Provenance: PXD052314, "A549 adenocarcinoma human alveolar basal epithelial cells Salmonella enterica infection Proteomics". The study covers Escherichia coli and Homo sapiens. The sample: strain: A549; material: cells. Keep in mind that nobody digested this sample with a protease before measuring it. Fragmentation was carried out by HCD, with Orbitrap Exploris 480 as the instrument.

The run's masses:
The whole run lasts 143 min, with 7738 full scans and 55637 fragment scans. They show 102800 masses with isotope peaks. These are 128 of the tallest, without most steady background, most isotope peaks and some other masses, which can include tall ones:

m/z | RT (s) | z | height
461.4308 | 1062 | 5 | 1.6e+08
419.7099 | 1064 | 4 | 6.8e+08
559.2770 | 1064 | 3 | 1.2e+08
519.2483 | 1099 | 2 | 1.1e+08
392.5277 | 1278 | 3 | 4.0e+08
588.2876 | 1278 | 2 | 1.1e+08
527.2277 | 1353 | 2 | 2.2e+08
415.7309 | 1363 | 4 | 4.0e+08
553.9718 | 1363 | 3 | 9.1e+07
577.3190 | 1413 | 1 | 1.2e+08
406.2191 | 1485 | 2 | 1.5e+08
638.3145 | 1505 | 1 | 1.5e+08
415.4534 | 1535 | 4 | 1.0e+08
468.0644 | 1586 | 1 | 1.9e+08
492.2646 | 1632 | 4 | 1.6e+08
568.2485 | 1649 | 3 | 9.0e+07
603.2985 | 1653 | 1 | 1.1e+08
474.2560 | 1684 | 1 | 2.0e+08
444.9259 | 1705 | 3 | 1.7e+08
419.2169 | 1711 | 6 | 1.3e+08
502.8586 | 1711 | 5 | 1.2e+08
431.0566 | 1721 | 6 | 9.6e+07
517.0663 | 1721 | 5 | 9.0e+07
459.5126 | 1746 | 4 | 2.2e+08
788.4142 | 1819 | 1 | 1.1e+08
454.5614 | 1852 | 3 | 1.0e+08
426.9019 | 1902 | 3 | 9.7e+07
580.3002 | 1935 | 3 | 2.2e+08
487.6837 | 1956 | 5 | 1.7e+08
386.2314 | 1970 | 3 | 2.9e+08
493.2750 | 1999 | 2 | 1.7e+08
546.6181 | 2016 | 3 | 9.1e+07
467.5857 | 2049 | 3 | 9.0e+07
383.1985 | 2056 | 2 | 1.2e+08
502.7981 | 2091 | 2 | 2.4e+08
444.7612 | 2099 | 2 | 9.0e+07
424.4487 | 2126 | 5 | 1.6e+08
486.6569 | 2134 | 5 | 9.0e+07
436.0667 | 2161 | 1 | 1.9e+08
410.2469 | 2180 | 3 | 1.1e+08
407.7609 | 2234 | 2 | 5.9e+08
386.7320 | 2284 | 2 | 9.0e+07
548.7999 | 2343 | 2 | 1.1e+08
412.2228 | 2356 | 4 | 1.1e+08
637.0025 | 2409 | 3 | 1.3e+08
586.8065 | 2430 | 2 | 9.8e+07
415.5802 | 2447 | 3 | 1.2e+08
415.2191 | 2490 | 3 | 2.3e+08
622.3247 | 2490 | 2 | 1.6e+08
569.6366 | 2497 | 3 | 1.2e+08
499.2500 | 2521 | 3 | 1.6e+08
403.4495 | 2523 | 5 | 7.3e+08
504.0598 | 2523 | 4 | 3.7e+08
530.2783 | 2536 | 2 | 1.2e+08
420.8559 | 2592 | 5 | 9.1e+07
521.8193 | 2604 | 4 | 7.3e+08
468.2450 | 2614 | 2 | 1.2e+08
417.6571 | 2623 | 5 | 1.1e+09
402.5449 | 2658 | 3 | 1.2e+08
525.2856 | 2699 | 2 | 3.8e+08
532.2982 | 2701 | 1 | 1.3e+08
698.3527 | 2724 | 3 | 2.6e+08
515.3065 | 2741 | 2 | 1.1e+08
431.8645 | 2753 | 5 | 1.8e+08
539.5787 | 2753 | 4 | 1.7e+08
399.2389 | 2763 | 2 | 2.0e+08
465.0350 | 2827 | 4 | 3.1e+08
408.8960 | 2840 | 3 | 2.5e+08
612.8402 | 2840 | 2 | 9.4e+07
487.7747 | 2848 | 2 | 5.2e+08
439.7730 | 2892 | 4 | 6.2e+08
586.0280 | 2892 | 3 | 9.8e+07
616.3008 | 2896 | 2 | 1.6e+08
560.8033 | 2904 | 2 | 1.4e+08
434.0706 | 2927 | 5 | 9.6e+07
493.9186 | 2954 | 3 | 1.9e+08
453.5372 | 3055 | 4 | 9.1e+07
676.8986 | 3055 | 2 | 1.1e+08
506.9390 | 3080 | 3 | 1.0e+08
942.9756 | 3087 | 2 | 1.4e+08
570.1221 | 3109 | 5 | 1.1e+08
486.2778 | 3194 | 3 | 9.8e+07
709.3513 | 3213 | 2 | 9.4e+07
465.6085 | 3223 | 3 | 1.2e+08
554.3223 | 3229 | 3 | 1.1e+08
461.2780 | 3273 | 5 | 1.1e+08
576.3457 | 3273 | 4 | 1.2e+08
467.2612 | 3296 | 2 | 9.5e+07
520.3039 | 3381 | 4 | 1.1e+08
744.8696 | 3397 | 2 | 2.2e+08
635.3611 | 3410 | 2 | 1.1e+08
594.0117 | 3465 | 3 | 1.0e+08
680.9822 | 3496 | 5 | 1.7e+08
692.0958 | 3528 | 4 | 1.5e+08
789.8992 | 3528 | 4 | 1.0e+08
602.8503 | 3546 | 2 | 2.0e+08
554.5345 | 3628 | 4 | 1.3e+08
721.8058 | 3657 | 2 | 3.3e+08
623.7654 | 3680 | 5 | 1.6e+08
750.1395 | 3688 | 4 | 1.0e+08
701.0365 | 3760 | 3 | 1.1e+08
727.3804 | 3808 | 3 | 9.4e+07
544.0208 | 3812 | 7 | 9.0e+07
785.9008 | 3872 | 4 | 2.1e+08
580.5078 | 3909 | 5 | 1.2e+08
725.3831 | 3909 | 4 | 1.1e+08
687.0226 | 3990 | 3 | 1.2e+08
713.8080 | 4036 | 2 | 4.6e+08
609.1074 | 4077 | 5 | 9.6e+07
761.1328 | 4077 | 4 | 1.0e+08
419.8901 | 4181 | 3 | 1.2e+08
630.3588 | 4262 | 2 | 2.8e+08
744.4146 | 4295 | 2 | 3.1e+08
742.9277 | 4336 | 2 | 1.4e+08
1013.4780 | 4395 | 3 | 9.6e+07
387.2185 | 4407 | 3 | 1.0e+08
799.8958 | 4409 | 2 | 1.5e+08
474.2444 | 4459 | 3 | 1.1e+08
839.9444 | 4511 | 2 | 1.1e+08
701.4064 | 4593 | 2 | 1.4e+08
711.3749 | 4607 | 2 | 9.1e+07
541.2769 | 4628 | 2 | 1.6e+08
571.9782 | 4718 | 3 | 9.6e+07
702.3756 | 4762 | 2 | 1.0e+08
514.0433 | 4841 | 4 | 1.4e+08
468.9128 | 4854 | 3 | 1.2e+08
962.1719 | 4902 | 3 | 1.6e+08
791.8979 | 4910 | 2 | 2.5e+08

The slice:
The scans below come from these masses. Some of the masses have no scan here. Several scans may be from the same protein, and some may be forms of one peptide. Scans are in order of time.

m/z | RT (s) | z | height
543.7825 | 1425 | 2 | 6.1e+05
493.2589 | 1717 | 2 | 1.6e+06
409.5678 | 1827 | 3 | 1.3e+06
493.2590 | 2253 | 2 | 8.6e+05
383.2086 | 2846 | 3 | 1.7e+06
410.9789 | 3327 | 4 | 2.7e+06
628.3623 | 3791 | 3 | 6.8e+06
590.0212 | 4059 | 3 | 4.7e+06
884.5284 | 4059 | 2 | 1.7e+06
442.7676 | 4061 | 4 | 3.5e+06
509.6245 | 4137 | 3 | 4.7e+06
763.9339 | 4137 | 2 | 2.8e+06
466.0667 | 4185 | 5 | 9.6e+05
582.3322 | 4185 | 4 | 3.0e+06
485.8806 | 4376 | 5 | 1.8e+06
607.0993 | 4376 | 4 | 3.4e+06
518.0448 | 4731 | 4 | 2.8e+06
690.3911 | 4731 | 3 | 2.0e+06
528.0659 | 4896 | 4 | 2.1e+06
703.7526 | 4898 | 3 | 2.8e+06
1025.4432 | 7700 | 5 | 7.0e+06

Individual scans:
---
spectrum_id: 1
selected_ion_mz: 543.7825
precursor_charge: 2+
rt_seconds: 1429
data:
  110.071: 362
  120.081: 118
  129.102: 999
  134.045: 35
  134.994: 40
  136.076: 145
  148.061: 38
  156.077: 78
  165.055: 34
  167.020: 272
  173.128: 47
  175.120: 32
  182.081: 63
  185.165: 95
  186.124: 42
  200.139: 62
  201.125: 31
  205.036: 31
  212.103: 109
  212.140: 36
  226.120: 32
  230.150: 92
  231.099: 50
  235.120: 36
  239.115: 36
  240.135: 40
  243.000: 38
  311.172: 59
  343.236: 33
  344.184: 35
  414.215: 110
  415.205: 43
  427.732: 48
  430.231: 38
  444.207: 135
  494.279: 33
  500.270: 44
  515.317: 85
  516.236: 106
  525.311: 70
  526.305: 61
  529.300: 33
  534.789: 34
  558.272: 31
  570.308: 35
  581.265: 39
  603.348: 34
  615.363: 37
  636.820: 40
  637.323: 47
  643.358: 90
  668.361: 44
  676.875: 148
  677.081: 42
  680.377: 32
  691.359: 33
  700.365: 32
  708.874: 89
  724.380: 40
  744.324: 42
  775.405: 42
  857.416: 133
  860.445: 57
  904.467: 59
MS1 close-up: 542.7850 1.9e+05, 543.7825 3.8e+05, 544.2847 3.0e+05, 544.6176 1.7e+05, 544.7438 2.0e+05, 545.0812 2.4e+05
What each peak is: 134.045 -> y1, 444.207 -> y4, 581.265 -> y5, 744.324 -> y6, 857.416 -> y7, 230.150 -> b2, 343.236 -> b3, 643.358 -> b5, 427.732 -> b7^2, 212.140 -> b2-18, 615.363 -> a5, 311.172 -> int PNV, 414.215 -> int IYH, 110.071 -> imm. H, 136.076 -> imm. Y
Candidate: TKIYHPNVD 0.99
Source protein: Ubiquitin-conjugating enzyme E2 N (UBE2N, P61088) (or a close relative)

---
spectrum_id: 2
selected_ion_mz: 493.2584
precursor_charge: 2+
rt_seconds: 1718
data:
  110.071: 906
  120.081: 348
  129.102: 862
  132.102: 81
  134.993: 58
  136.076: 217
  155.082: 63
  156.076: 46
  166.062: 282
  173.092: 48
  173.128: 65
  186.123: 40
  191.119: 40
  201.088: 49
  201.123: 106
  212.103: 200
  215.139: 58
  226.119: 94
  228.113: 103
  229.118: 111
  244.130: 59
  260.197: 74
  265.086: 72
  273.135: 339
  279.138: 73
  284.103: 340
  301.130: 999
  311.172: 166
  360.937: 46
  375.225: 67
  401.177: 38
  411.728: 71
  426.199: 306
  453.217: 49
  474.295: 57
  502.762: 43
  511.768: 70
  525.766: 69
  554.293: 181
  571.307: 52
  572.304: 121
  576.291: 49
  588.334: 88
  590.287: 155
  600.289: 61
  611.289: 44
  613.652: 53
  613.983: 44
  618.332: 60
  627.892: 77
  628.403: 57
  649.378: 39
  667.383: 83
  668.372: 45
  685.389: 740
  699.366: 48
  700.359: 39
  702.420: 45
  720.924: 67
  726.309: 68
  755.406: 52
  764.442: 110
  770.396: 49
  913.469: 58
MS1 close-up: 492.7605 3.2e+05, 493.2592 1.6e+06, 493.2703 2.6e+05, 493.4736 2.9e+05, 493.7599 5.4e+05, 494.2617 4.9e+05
What each peak is: 132.102 -> y1, 260.197 -> y2, 375.225 -> y3, 474.295 -> y4, 588.334 -> y5, 685.389 -> y6, 411.728 -> y7^2, 301.130 -> b2, 611.289 -> b5, 571.307 -> y5-17, 667.383 -> y6-18, 273.135 -> a2, 212.103 -> int PN, 244.130 -> int DK, 311.172 -> int PNV, 426.199 -> int PNVD, 554.293 -> int PNVDK, 110.071 -> imm. H, 136.076 -> imm. Y
Candidate: YHPNVDKL 0.99
Source protein: Ubiquitin-conjugating enzyme E2 N (UBE2N, P61088) (or a close relative)

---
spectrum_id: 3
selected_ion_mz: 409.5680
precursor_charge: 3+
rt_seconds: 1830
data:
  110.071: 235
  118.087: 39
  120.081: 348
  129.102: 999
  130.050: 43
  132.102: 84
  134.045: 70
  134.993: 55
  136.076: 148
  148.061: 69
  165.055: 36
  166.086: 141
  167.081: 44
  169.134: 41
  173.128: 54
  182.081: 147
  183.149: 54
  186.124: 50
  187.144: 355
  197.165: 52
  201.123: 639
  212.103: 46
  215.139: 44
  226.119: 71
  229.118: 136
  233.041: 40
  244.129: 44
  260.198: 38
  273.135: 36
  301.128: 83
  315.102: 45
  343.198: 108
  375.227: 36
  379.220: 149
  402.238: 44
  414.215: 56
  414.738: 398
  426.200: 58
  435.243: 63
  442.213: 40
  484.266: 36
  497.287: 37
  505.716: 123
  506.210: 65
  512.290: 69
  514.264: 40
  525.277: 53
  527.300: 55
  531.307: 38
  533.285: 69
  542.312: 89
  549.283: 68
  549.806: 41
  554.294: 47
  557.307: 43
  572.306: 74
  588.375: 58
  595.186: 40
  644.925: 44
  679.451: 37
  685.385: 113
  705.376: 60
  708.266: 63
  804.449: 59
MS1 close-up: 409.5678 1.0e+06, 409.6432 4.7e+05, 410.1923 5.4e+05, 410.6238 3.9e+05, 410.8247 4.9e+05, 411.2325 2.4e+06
Against scan 2, this peptide measures about 241.18 Da heavier. The peaks in common include scan 2's y1, y2, y3 and y6. Shifted by that mass: that scan's b2 to 542.312 (b4 here).
What each peak is: 132.102 -> y1, 260.198 -> y2, 375.227 -> y3, 685.385 -> y6, 343.198 -> y6^2, 549.806 -> y9^2, 542.312 -> b4, 804.449 -> y7-18, 525.277 -> b4-17, 110.071 -> imm. H, 136.076 -> imm. Y
Candidate: KIYHPNVDKL 0.99
Source protein: Ubiquitin-conjugating enzyme E2 N (UBE2N, P61088) (or a close relative)

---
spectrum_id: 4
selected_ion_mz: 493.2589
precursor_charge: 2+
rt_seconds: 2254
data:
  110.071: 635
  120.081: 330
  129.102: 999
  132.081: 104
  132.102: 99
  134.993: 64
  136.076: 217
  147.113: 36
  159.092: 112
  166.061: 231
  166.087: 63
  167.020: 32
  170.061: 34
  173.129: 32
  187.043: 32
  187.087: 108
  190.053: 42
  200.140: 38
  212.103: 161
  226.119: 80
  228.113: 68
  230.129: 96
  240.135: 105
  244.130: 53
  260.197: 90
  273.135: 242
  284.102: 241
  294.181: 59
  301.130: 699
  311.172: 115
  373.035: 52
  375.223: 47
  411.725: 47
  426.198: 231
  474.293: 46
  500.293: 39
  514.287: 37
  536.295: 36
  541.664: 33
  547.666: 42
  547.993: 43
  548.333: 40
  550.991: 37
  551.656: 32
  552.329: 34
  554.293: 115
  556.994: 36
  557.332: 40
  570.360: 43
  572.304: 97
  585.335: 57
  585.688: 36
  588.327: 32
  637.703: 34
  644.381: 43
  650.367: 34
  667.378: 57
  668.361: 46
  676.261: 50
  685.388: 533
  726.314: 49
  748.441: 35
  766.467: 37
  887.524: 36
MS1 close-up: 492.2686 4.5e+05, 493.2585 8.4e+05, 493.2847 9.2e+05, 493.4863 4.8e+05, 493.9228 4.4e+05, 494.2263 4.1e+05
Same precursor as scan 2, but 9 min later. Recurring here: scan 2's b2, y1, y2, y3, y4, y5, y6 and y7^2.
What each peak is: 132.102 -> y1, 260.197 -> y2, 375.223 -> y3, 474.293 -> y4, 588.327 -> y5, 685.388 -> y6, 411.725 -> y7^2, 301.130 -> b2, 726.314 -> b6, 667.378 -> y6-18, 668.361 -> y6-17, 273.135 -> a2, 311.172 -> int PNV, 426.198 -> int PNVD, 554.293 -> int PNVDK, 110.071 -> imm. H, 136.076 -> imm. Y
Candidate: YHPNVDKL 0.99
Source protein: Ubiquitin-conjugating enzyme E2 N (UBE2N, P61088) (or a close relative)

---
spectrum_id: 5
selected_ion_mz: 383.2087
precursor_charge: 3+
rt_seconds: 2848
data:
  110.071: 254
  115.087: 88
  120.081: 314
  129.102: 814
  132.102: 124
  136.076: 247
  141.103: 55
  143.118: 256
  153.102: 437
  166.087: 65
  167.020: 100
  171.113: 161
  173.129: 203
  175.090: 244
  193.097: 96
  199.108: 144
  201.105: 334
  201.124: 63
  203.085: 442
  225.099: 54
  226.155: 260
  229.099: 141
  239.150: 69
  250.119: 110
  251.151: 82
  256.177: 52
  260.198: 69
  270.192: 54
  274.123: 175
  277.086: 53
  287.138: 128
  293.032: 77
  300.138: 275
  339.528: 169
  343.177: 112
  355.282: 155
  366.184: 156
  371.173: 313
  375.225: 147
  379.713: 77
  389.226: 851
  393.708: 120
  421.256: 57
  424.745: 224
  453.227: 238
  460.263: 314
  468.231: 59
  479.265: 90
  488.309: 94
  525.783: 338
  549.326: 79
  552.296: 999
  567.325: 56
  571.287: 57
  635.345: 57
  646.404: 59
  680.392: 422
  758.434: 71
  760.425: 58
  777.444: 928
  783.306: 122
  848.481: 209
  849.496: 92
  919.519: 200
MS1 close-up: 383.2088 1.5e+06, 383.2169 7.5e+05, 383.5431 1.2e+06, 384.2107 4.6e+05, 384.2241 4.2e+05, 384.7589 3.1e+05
What each peak is: 453.227 -> y3, 552.296 -> y4, 680.392 -> y5, 777.444 -> y6, 389.226 -> y6^2, 848.481 -> y7, 424.745 -> y7^2, 919.519 -> y8, 460.263 -> y8^2, 525.783 -> y9^2, 229.099 -> b2, 300.138 -> b3, 371.173 -> b4, 468.231 -> b5, 760.425 -> y6-17, 201.105 -> a2, 343.177 -> a4, 175.090 -> int MA-28, 203.085 -> int MA, 226.155 -> int PK, 256.177 -> int VR, 274.123 -> int MAA, 120.081 -> imm. F
Candidate: PMAAPKVRFM 0.99
Source protein: Ubiquitin-conjugating enzyme E2 N (UBE2N, P61088) (or a close relative)

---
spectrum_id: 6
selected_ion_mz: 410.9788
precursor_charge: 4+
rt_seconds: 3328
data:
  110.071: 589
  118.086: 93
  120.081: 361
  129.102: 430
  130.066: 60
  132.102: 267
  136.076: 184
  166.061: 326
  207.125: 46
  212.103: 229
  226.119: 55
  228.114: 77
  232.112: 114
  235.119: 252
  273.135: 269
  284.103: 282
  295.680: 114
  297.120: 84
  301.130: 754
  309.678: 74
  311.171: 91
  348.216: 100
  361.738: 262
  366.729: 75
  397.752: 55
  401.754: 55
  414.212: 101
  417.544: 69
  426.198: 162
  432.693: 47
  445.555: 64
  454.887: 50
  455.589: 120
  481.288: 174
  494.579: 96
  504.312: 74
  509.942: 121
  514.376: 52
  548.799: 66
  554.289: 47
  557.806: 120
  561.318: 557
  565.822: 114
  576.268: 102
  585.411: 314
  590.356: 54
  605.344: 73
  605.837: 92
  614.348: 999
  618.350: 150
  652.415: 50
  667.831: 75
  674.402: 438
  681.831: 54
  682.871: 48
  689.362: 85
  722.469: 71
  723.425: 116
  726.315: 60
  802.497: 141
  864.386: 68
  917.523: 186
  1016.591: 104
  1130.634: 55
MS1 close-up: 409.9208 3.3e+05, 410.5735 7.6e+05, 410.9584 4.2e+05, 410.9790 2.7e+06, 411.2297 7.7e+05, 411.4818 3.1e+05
What each peak is: 132.102 -> y1, 561.318 -> y5, 674.402 -> y6, 802.497 -> y7, 401.754 -> y7^2, 917.523 -> y8, 1016.591 -> y9, 1130.634 -> y10, 565.822 -> y10^2, 614.348 -> y11^2, 682.871 -> y12^2, 455.589 -> y12^3, 509.942 -> y13^3, 414.212 -> b3, 605.344 -> y11-18^2, 605.837 -> y11-17^2, 311.171 -> int PNV, 426.198 -> int PNVD, 110.071 -> imm. H, 136.076 -> imm. Y
Candidate: IYHPNVDKLGRICL 0.99
Source protein: Ubiquitin-conjugating enzyme E2 N (UBE2N, P61088)

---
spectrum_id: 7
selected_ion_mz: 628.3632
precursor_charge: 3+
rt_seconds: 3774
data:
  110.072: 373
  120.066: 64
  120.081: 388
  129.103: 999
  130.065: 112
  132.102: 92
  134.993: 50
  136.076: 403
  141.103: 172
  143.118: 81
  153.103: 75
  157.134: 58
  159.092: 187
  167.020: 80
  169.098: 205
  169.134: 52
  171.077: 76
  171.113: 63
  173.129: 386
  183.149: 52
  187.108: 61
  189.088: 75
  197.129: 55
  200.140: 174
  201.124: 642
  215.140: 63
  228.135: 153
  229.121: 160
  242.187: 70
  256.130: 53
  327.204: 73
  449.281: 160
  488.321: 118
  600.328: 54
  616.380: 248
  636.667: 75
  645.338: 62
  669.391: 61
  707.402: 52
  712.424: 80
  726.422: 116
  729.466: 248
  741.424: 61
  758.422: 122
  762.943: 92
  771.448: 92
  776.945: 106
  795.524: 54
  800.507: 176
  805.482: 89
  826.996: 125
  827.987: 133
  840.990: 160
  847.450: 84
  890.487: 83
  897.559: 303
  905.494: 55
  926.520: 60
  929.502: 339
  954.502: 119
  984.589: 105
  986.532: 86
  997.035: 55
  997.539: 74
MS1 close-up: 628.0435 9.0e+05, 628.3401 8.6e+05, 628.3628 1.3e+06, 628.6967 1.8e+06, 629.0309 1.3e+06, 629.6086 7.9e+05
What each peak is: 488.321 -> y4, 616.380 -> y5, 729.466 -> y6, 800.507 -> y7, 897.559 -> y8, 449.281 -> y8^2, 984.589 -> y9, 707.402 -> y12^2, 771.448 -> y13^2, 827.987 -> y14^2, 229.121 -> b2, 986.532 -> b8, 762.943 -> y13-17^2, 201.124 -> a2, 256.130 -> int SPA, 159.092 -> imm. W
Candidate: DILKDKWSPALQIRTV 0.99
Source protein: Ubiquitin-conjugating enzyme E2 N (UBE2N, P61088) (or a close relative)

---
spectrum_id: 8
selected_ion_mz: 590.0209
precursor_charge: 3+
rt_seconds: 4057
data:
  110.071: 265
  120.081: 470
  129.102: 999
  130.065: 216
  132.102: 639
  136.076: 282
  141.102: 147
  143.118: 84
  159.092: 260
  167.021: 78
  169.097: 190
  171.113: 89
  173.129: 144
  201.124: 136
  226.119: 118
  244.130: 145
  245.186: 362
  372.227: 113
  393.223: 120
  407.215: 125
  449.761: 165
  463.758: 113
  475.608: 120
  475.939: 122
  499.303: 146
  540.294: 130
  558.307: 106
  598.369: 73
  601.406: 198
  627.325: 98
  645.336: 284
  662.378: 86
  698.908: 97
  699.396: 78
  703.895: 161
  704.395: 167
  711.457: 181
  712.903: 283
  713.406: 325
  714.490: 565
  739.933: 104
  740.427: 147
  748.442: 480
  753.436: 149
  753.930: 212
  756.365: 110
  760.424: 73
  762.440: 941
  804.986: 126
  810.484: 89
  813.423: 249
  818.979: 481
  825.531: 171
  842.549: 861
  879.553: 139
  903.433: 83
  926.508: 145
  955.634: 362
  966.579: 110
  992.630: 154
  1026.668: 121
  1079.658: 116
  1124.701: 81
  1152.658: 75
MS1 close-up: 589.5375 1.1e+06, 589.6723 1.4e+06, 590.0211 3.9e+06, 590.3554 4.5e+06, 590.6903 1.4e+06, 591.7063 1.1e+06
What each peak is: 132.102 -> y1, 245.186 -> y2, 601.406 -> y5, 714.490 -> y6, 842.549 -> y7, 955.634 -> y8, 1026.668 -> y9, 244.130 -> b2, 372.227 -> b3, 558.307 -> b4, 645.336 -> b5, 813.423 -> b7, 407.215 -> b7^2, 926.508 -> b8, 463.758 -> b8^2, 662.378 -> b11^2, 712.903 -> b12^2, 762.440 -> b13^2, 818.979 -> b14^2, 825.531 -> y7-17, 226.119 -> b2-18, 540.294 -> b4-18, 627.325 -> b5-18, 703.895 -> b12-18^2, 704.395 -> b12-17^2, 753.436 -> b13-18^2, 753.930 -> b13-17^2, 141.102 -> int PA-28, 169.097 -> int PA, 173.129 -> int TV-28, 201.124 -> int TV, 499.303 -> int QIRT, 159.092 -> imm. W, 713.406 -> b12^2+i
Candidate: KDKWSPALQIRTVLL 0.99
Source protein: Ubiquitin-conjugating enzyme E2 N (UBE2N, P61088) (or a close relative)

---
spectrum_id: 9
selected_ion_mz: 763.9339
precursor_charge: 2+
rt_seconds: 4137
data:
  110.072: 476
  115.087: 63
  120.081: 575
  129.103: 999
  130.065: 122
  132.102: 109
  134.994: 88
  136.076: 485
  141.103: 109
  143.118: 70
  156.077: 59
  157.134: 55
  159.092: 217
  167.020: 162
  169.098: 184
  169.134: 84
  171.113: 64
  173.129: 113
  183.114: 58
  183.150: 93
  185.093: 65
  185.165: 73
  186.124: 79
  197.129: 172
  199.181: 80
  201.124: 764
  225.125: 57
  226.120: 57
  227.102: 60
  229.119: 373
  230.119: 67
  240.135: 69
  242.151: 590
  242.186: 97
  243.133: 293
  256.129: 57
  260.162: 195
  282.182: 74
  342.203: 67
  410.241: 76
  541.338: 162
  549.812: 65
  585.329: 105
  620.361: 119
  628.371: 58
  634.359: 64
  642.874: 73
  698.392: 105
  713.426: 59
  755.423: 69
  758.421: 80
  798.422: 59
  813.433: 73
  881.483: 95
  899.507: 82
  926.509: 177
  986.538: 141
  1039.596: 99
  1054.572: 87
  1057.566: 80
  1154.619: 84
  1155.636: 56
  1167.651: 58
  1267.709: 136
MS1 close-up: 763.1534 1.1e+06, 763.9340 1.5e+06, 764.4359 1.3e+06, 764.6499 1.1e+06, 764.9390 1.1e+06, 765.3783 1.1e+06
Against scan 7, the neutral mass is about 356.21 Da lighter. Recurring here: that scan's b2 and b8. Moved by the same mass: that scan's y4 to 132.102 (y1 here), y5 to 260.162 (y2 here), y8 to 541.338 (y5 here), y9 to 628.371 (y6 here).
What each peak is: 132.102 -> y1, 260.162 -> y2, 541.338 -> y5, 628.371 -> y6, 1057.566 -> y9, 229.119 -> b2, 342.203 -> b3, 585.329 -> b5, 713.426 -> b6, 899.507 -> b7, 986.538 -> b8, 1154.619 -> b10, 1267.709 -> b11, 634.359 -> b11^2, 698.392 -> b12^2, 242.151 -> y2-18, 243.133 -> y2-17, 1167.651 -> y10-18, 881.483 -> b7-18, 201.124 -> a2, 755.423 -> prec-17^2, 256.129 -> int SPA, 282.182 -> int PAL, 410.241 -> int PALQ, 159.092 -> imm. W
Candidate: DILKDKWSPALQI 0.99
Source protein: Ubiquitin-conjugating enzyme E2 N (UBE2N, P61088) (or a close relative)

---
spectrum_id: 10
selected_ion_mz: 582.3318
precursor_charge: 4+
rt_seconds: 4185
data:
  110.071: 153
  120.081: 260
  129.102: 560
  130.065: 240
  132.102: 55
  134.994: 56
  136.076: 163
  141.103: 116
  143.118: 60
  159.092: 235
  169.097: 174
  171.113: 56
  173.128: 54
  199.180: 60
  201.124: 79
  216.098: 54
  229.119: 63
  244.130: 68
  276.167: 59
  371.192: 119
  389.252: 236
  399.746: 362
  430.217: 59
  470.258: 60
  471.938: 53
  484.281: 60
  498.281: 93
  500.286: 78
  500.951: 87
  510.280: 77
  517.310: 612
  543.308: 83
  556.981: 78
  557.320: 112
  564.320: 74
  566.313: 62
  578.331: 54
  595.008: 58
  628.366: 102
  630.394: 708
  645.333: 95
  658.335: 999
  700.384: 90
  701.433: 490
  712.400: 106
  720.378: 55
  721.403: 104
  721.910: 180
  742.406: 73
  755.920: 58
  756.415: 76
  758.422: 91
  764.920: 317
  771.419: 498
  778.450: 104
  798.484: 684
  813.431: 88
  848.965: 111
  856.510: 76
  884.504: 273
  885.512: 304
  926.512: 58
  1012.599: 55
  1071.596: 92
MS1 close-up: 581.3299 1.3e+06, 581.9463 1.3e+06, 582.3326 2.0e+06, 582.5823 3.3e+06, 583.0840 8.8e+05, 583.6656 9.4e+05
What each peak is: 276.167 -> y2, 389.252 -> y3, 517.310 -> y4, 630.394 -> y5, 701.433 -> y6, 798.484 -> y7, 399.746 -> y7^2, 885.512 -> y8, 1071.596 -> y9, 721.910 -> y12^2, 778.450 -> y13^2, 543.308 -> b5, 658.335 -> b6, 771.419 -> b7, 884.504 -> b8, 1012.599 -> b9, 564.320 -> b10^2, 628.366 -> b11^2, 721.403 -> b12^2, 764.920 -> b13^2, 510.280 -> b13^3, 848.965 -> b15^2, 566.313 -> b15^3, 500.286 -> y4-17, 712.400 -> b12-18^2, 755.920 -> b13-18^2, 856.510 -> a8, 141.103 -> int PA-28, 169.097 -> int PA, 201.124 -> int LD-28, 229.119 -> int LD, 244.130 -> int KD, 159.092 -> imm. W
Candidate: GRICLDILKDKWSPALQIRT 0.99
Source protein: Ubiquitin-conjugating enzyme E2 N (UBE2N, P61088)

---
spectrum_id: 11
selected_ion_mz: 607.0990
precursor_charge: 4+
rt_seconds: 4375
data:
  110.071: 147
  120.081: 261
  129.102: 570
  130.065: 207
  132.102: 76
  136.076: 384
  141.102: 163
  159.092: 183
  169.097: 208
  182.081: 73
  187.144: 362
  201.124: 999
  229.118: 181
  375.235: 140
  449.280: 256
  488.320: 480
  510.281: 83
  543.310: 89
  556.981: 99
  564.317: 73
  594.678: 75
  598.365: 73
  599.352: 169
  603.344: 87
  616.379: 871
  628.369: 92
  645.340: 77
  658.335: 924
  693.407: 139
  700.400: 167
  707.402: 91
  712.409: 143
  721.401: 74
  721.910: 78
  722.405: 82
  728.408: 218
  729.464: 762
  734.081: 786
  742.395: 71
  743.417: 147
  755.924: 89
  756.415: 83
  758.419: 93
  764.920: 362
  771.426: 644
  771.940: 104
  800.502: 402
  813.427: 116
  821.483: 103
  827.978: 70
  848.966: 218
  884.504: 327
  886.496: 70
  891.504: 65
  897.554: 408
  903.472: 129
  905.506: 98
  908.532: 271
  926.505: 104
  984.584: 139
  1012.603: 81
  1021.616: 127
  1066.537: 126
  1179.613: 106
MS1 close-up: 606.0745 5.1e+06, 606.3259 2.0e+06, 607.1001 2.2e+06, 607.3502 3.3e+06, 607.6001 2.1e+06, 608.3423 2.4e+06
Compared with scan 10, the neutral mass is about 99.07 Da heavier. The peaks in common include scan 10's b8, b9, b10^2, b11^2, b12^2, b13^2, b13^3 and b15^2. Shifted by that mass: scan 10's y2 to 375.235 (y3 here), y3 to 488.320 (y4 here), y4 to 616.379 (y5 here), y5 to 729.464 (y6 here), y6 to 800.502 (y7 here).
What each peak is: 375.235 -> y3, 488.320 -> y4, 616.379 -> y5, 729.464 -> y6, 800.502 -> y7, 897.554 -> y8, 449.280 -> y8^2, 984.584 -> y9, 707.402 -> y12^2, 700.400 -> y18^3, 543.310 -> b5, 658.335 -> b6, 771.426 -> b7, 884.504 -> b8, 1012.603 -> b9, 564.317 -> b10^2, 628.369 -> b11^2, 721.401 -> b12^2, 764.920 -> b13^2, 510.281 -> b13^3, 848.966 -> b15^2, 905.506 -> b16^2, 201.124 -> y2-18, 598.365 -> y5-18, 599.352 -> y5-17, 141.102 -> int PA-28, 169.097 -> int PA, 229.118 -> int LD, 159.092 -> imm. W
Candidate: GRICLDILKDKWSPALQIRTV 0.99
Source protein: Ubiquitin-conjugating enzyme E2 N (UBE2N, P61088)

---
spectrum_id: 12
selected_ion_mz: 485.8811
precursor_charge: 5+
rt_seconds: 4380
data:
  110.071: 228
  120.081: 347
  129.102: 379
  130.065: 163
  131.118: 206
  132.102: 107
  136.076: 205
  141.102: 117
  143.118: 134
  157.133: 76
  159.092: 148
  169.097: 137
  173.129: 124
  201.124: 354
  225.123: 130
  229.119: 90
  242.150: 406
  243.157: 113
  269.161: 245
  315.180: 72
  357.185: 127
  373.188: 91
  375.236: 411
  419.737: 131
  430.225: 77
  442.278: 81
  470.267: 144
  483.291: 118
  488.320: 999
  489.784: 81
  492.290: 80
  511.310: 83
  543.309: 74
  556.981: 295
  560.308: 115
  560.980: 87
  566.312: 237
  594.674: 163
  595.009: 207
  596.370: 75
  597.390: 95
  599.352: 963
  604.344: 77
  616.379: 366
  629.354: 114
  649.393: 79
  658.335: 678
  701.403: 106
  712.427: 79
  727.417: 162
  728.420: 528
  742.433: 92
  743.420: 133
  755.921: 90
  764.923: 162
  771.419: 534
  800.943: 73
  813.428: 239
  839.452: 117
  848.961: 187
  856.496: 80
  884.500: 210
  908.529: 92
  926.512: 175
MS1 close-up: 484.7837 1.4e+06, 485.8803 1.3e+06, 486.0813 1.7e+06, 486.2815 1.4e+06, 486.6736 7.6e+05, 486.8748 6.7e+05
Same neutral mass as scan 11, in a different charge state and at about the same time. The peaks in common include that scan's b6, b7, b8, b13^2, b15^2, y3, y4 and y5.
What each peak is: 375.236 -> y3, 488.320 -> y4, 616.379 -> y5, 430.225 -> b4, 543.309 -> b5, 658.335 -> b6, 771.419 -> b7, 884.500 -> b8, 764.923 -> b13^2, 848.961 -> b15^2, 566.312 -> b15^3, 201.124 -> y2-18, 599.352 -> y5-17, 755.921 -> b13-18^2, 743.420 -> a7, 141.102 -> int PA-28, 169.097 -> int PA, 229.119 -> int LD, 242.150 -> int LQ, 315.180 -> int KW, 159.092 -> imm. W
Candidate: GRICLDILKDKWSPALQIRTV 0.99
Source protein: Ubiquitin-conjugating enzyme E2 N (UBE2N, P61088)

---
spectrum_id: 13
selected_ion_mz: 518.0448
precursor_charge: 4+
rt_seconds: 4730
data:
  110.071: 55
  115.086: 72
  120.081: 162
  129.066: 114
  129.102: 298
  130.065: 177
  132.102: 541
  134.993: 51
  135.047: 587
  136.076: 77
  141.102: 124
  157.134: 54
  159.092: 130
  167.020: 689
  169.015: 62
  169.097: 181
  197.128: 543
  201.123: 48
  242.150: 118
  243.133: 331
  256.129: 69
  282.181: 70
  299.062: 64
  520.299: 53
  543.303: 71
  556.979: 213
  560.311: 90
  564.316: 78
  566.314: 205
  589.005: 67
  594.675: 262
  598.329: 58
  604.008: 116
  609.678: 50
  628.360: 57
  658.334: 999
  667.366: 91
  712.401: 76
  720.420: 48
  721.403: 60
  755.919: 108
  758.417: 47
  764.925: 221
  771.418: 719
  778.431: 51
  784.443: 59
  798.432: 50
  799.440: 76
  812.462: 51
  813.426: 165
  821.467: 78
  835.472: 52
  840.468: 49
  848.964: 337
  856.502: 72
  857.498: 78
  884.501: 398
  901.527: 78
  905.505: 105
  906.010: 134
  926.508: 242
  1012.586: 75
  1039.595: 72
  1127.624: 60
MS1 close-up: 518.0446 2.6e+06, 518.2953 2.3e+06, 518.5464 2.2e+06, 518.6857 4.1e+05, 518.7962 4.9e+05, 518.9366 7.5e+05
Against scan 10, the neutral mass is about 257.15 Da lighter. The peaks in common include that scan's b6, b7, b8, b10^2, b12^2, b13^2, b15^2 and b15^3. Shifted by that mass: scan 10's y3 to 132.102 (y1 here), y8 to 628.360 (y6 here).
What each peak is: 132.102 -> y1, 628.360 -> y6, 543.303 -> b5, 658.334 -> b6, 771.418 -> b7, 884.501 -> b8, 1127.624 -> b10, 564.316 -> b10^2, 721.403 -> b12^2, 764.925 -> b13^2, 848.964 -> b15^2, 566.314 -> b15^3, 905.505 -> b16^2, 604.008 -> b16^3, 242.150 -> y2-18, 243.133 -> y2-17, 712.401 -> b12-18^2, 755.919 -> b13-18^2, 856.502 -> a8, 141.102 -> int PA-28, 169.097 -> int PA, 256.129 -> int SPA, 282.181 -> int PAL, 159.092 -> imm. W, 857.498 -> a8+i, 906.010 -> b16^2+i
Candidate: GRICLDILKDKWSPALQI 0.99
Source protein: Ubiquitin-conjugating enzyme E2 N (UBE2N, P61088)

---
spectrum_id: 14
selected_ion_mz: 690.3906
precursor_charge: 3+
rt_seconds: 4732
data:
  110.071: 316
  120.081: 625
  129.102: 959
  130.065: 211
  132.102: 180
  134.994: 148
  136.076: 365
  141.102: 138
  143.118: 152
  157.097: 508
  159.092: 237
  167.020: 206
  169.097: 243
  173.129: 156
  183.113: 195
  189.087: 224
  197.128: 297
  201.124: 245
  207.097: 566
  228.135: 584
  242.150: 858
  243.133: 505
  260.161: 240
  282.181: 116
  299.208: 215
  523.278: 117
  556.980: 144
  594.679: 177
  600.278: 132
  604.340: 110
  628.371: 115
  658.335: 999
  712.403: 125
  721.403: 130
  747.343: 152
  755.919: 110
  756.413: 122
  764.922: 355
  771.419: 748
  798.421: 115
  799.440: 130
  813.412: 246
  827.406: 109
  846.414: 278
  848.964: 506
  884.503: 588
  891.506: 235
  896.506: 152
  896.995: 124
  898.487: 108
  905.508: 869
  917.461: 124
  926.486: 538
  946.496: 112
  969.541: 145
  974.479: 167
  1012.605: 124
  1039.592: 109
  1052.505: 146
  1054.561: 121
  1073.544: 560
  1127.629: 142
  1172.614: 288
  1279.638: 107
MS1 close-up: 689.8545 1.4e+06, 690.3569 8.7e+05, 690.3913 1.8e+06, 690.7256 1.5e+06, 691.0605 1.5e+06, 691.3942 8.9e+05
The same neutral mass as scan 13, in a different charge state and at about the same time. The peaks in common include that scan's b8, b10, b12^2, b13^2, b15^2, b16^2, y1 and y6.
What each peak is: 132.102 -> y1, 260.161 -> y2, 628.371 -> y6, 658.335 -> b6, 771.419 -> b7, 884.503 -> b8, 1012.605 -> b9, 1127.629 -> b10, 721.403 -> b12^2, 764.922 -> b13^2, 848.964 -> b15^2, 905.508 -> b16^2, 969.541 -> b17^2, 242.150 -> y2-18, 243.133 -> y2-17, 712.403 -> b12-18^2, 755.919 -> b13-18^2, 756.413 -> b13-17^2, 896.506 -> b16-18^2, 896.995 -> b16-17^2, 282.181 -> int PAL, 159.092 -> imm. W
Candidate: GRICLDILKDKWSPALQI 0.99
Source protein: Ubiquitin-conjugating enzyme E2 N (UBE2N, P61088)

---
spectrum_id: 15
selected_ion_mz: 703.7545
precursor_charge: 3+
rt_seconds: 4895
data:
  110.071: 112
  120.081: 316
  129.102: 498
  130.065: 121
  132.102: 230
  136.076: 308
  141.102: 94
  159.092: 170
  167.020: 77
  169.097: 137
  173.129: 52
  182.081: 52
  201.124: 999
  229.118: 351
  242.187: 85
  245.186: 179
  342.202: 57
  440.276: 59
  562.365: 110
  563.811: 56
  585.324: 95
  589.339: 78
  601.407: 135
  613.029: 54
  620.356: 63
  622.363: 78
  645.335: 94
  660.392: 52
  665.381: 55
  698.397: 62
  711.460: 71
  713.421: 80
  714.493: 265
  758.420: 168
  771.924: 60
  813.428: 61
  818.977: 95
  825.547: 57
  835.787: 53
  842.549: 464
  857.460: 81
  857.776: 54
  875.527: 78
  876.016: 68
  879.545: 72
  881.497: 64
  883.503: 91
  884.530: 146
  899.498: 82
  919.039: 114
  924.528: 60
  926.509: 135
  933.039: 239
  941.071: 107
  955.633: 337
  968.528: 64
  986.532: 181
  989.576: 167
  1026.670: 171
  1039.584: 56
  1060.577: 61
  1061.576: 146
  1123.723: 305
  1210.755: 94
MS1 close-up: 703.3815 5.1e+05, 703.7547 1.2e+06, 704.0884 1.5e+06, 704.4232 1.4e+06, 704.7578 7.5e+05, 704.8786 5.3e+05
Against scan 7, the neutral mass is about 226.17 Da heavier. Recurring here: scan 7's b2 and b8. Shifted by that mass: that scan's y4 to 714.493 (y6 here), y5 to 842.549 (y7 here), y6 to 955.633 (y8 here), y7 to 1026.670 (y9 here), y8 to 1123.723 (y10 here).
What each peak is: 132.102 -> y1, 245.186 -> y2, 601.407 -> y5, 714.493 -> y6, 842.549 -> y7, 955.633 -> y8, 1026.670 -> y9, 1123.723 -> y10, 562.365 -> y10^2, 1210.755 -> y11, 884.530 -> y15^2, 941.071 -> y16^2, 229.118 -> b2, 342.202 -> b3, 585.324 -> b5, 713.421 -> b6, 899.498 -> b7, 986.532 -> b8, 883.503 -> b15^2, 933.039 -> b16^2, 989.576 -> b17^2, 875.527 -> y15-18^2, 876.016 -> y15-17^2, 881.497 -> b7-18, 968.528 -> b8-18, 924.528 -> b16-17^2, 201.124 -> a2, 141.102 -> int PA-28, 169.097 -> int PA, 242.187 -> int LK, 159.092 -> imm. W
Candidate: DILKDKWSPALQIRTVLL 0.99
Source protein: Ubiquitin-conjugating enzyme E2 N (UBE2N, P61088) (or a close relative)

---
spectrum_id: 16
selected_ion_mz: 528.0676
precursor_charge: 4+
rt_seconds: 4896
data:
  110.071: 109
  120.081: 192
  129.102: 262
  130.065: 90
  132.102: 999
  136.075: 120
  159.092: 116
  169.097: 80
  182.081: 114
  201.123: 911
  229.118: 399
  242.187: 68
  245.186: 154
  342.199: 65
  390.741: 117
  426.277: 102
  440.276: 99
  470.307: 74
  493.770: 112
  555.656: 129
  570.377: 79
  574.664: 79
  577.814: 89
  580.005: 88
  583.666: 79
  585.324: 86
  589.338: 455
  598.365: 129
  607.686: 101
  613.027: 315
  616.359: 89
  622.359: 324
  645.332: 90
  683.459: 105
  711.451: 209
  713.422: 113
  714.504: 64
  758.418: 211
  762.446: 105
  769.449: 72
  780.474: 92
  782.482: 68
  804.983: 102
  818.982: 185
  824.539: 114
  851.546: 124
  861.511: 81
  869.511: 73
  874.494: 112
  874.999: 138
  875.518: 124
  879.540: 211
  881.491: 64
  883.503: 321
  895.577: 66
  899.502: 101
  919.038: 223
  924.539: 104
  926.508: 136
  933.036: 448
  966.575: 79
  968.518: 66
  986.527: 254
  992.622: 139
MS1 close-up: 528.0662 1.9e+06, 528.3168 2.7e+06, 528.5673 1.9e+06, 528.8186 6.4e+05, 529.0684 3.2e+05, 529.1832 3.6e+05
Same neutral mass as scan 15, in a different charge state and at about the same time. The peaks in common include scan 15's b5, b6, b7, b8, b15^2, b16^2, y1 and y2.
What each peak is: 132.102 -> y1, 245.186 -> y2, 229.118 -> b2, 342.199 -> b3, 585.324 -> b5, 713.422 -> b6, 899.502 -> b7, 986.527 -> b8, 493.770 -> b8^2, 577.814 -> b10^2, 555.656 -> b14^3, 883.503 -> b15^2, 589.338 -> b15^3, 933.036 -> b16^2, 622.359 -> b16^3, 824.539 -> y7-18, 875.518 -> y15-18^2, 881.491 -> b7-18, 968.518 -> b8-18, 874.494 -> b15-18^2, 201.123 -> a2, 169.097 -> int PA, 242.187 -> int LK, 470.307 -> int IRTV, 159.092 -> imm. W, 874.999 -> b15-18^2+i
Candidate: DILKDKWSPALQIRTVLL 0.99
Source protein: Ubiquitin-conjugating enzyme E2 N (UBE2N, P61088) (or a close relative)

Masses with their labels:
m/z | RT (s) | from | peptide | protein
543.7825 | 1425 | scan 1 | TKIYHPNVD | UBE2N (or a close relative)
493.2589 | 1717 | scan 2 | YHPNVDKL | UBE2N (or a close relative)
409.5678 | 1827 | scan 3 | KIYHPNVDKL | UBE2N (or a close relative)
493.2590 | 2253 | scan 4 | YHPNVDKL | UBE2N (or a close relative)
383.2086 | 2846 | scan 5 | PMAAPKVRFM | UBE2N (or a close relative)
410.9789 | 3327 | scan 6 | IYHPNVDKLGRICL | UBE2N
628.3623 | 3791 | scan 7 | DILKDKWSPALQIRTV | UBE2N (or a close relative)
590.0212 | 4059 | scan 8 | KDKWSPALQIRTVLL | UBE2N (or a close relative)
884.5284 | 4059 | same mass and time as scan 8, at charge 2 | KDKWSPALQIRTVLL | UBE2N (or a close relative)
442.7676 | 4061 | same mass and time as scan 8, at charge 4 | KDKWSPALQIRTVLL | UBE2N (or a close relative)
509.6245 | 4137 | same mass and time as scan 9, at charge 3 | DILKDKWSPALQI | UBE2N (or a close relative)
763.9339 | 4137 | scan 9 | DILKDKWSPALQI | UBE2N (or a close relative)
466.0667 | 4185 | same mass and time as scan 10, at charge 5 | GRICLDILKDKWSPALQIRT | UBE2N
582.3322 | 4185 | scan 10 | GRICLDILKDKWSPALQIRT | UBE2N
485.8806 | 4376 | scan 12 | GRICLDILKDKWSPALQIRTV | UBE2N
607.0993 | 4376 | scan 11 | GRICLDILKDKWSPALQIRTV | UBE2N
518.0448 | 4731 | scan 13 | GRICLDILKDKWSPALQI | UBE2N
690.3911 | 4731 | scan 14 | GRICLDILKDKWSPALQI | UBE2N
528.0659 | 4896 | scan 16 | DILKDKWSPALQIRTVLL | UBE2N (or a close relative)
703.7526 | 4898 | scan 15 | DILKDKWSPALQIRTVLL | UBE2N (or a close relative)
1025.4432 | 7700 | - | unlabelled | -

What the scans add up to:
- Scans 1, 2, 3, 4, 5, 6, 7, 8, 9, 10, 11, 12, 13, 14, 15 and 16: 12 peptides of Ubiquitin-conjugating enzyme E2 N (UBE2N, P61088). These scans cover residues 63-106 of its 152 residues. 8 of the peptides could also come from a close relative.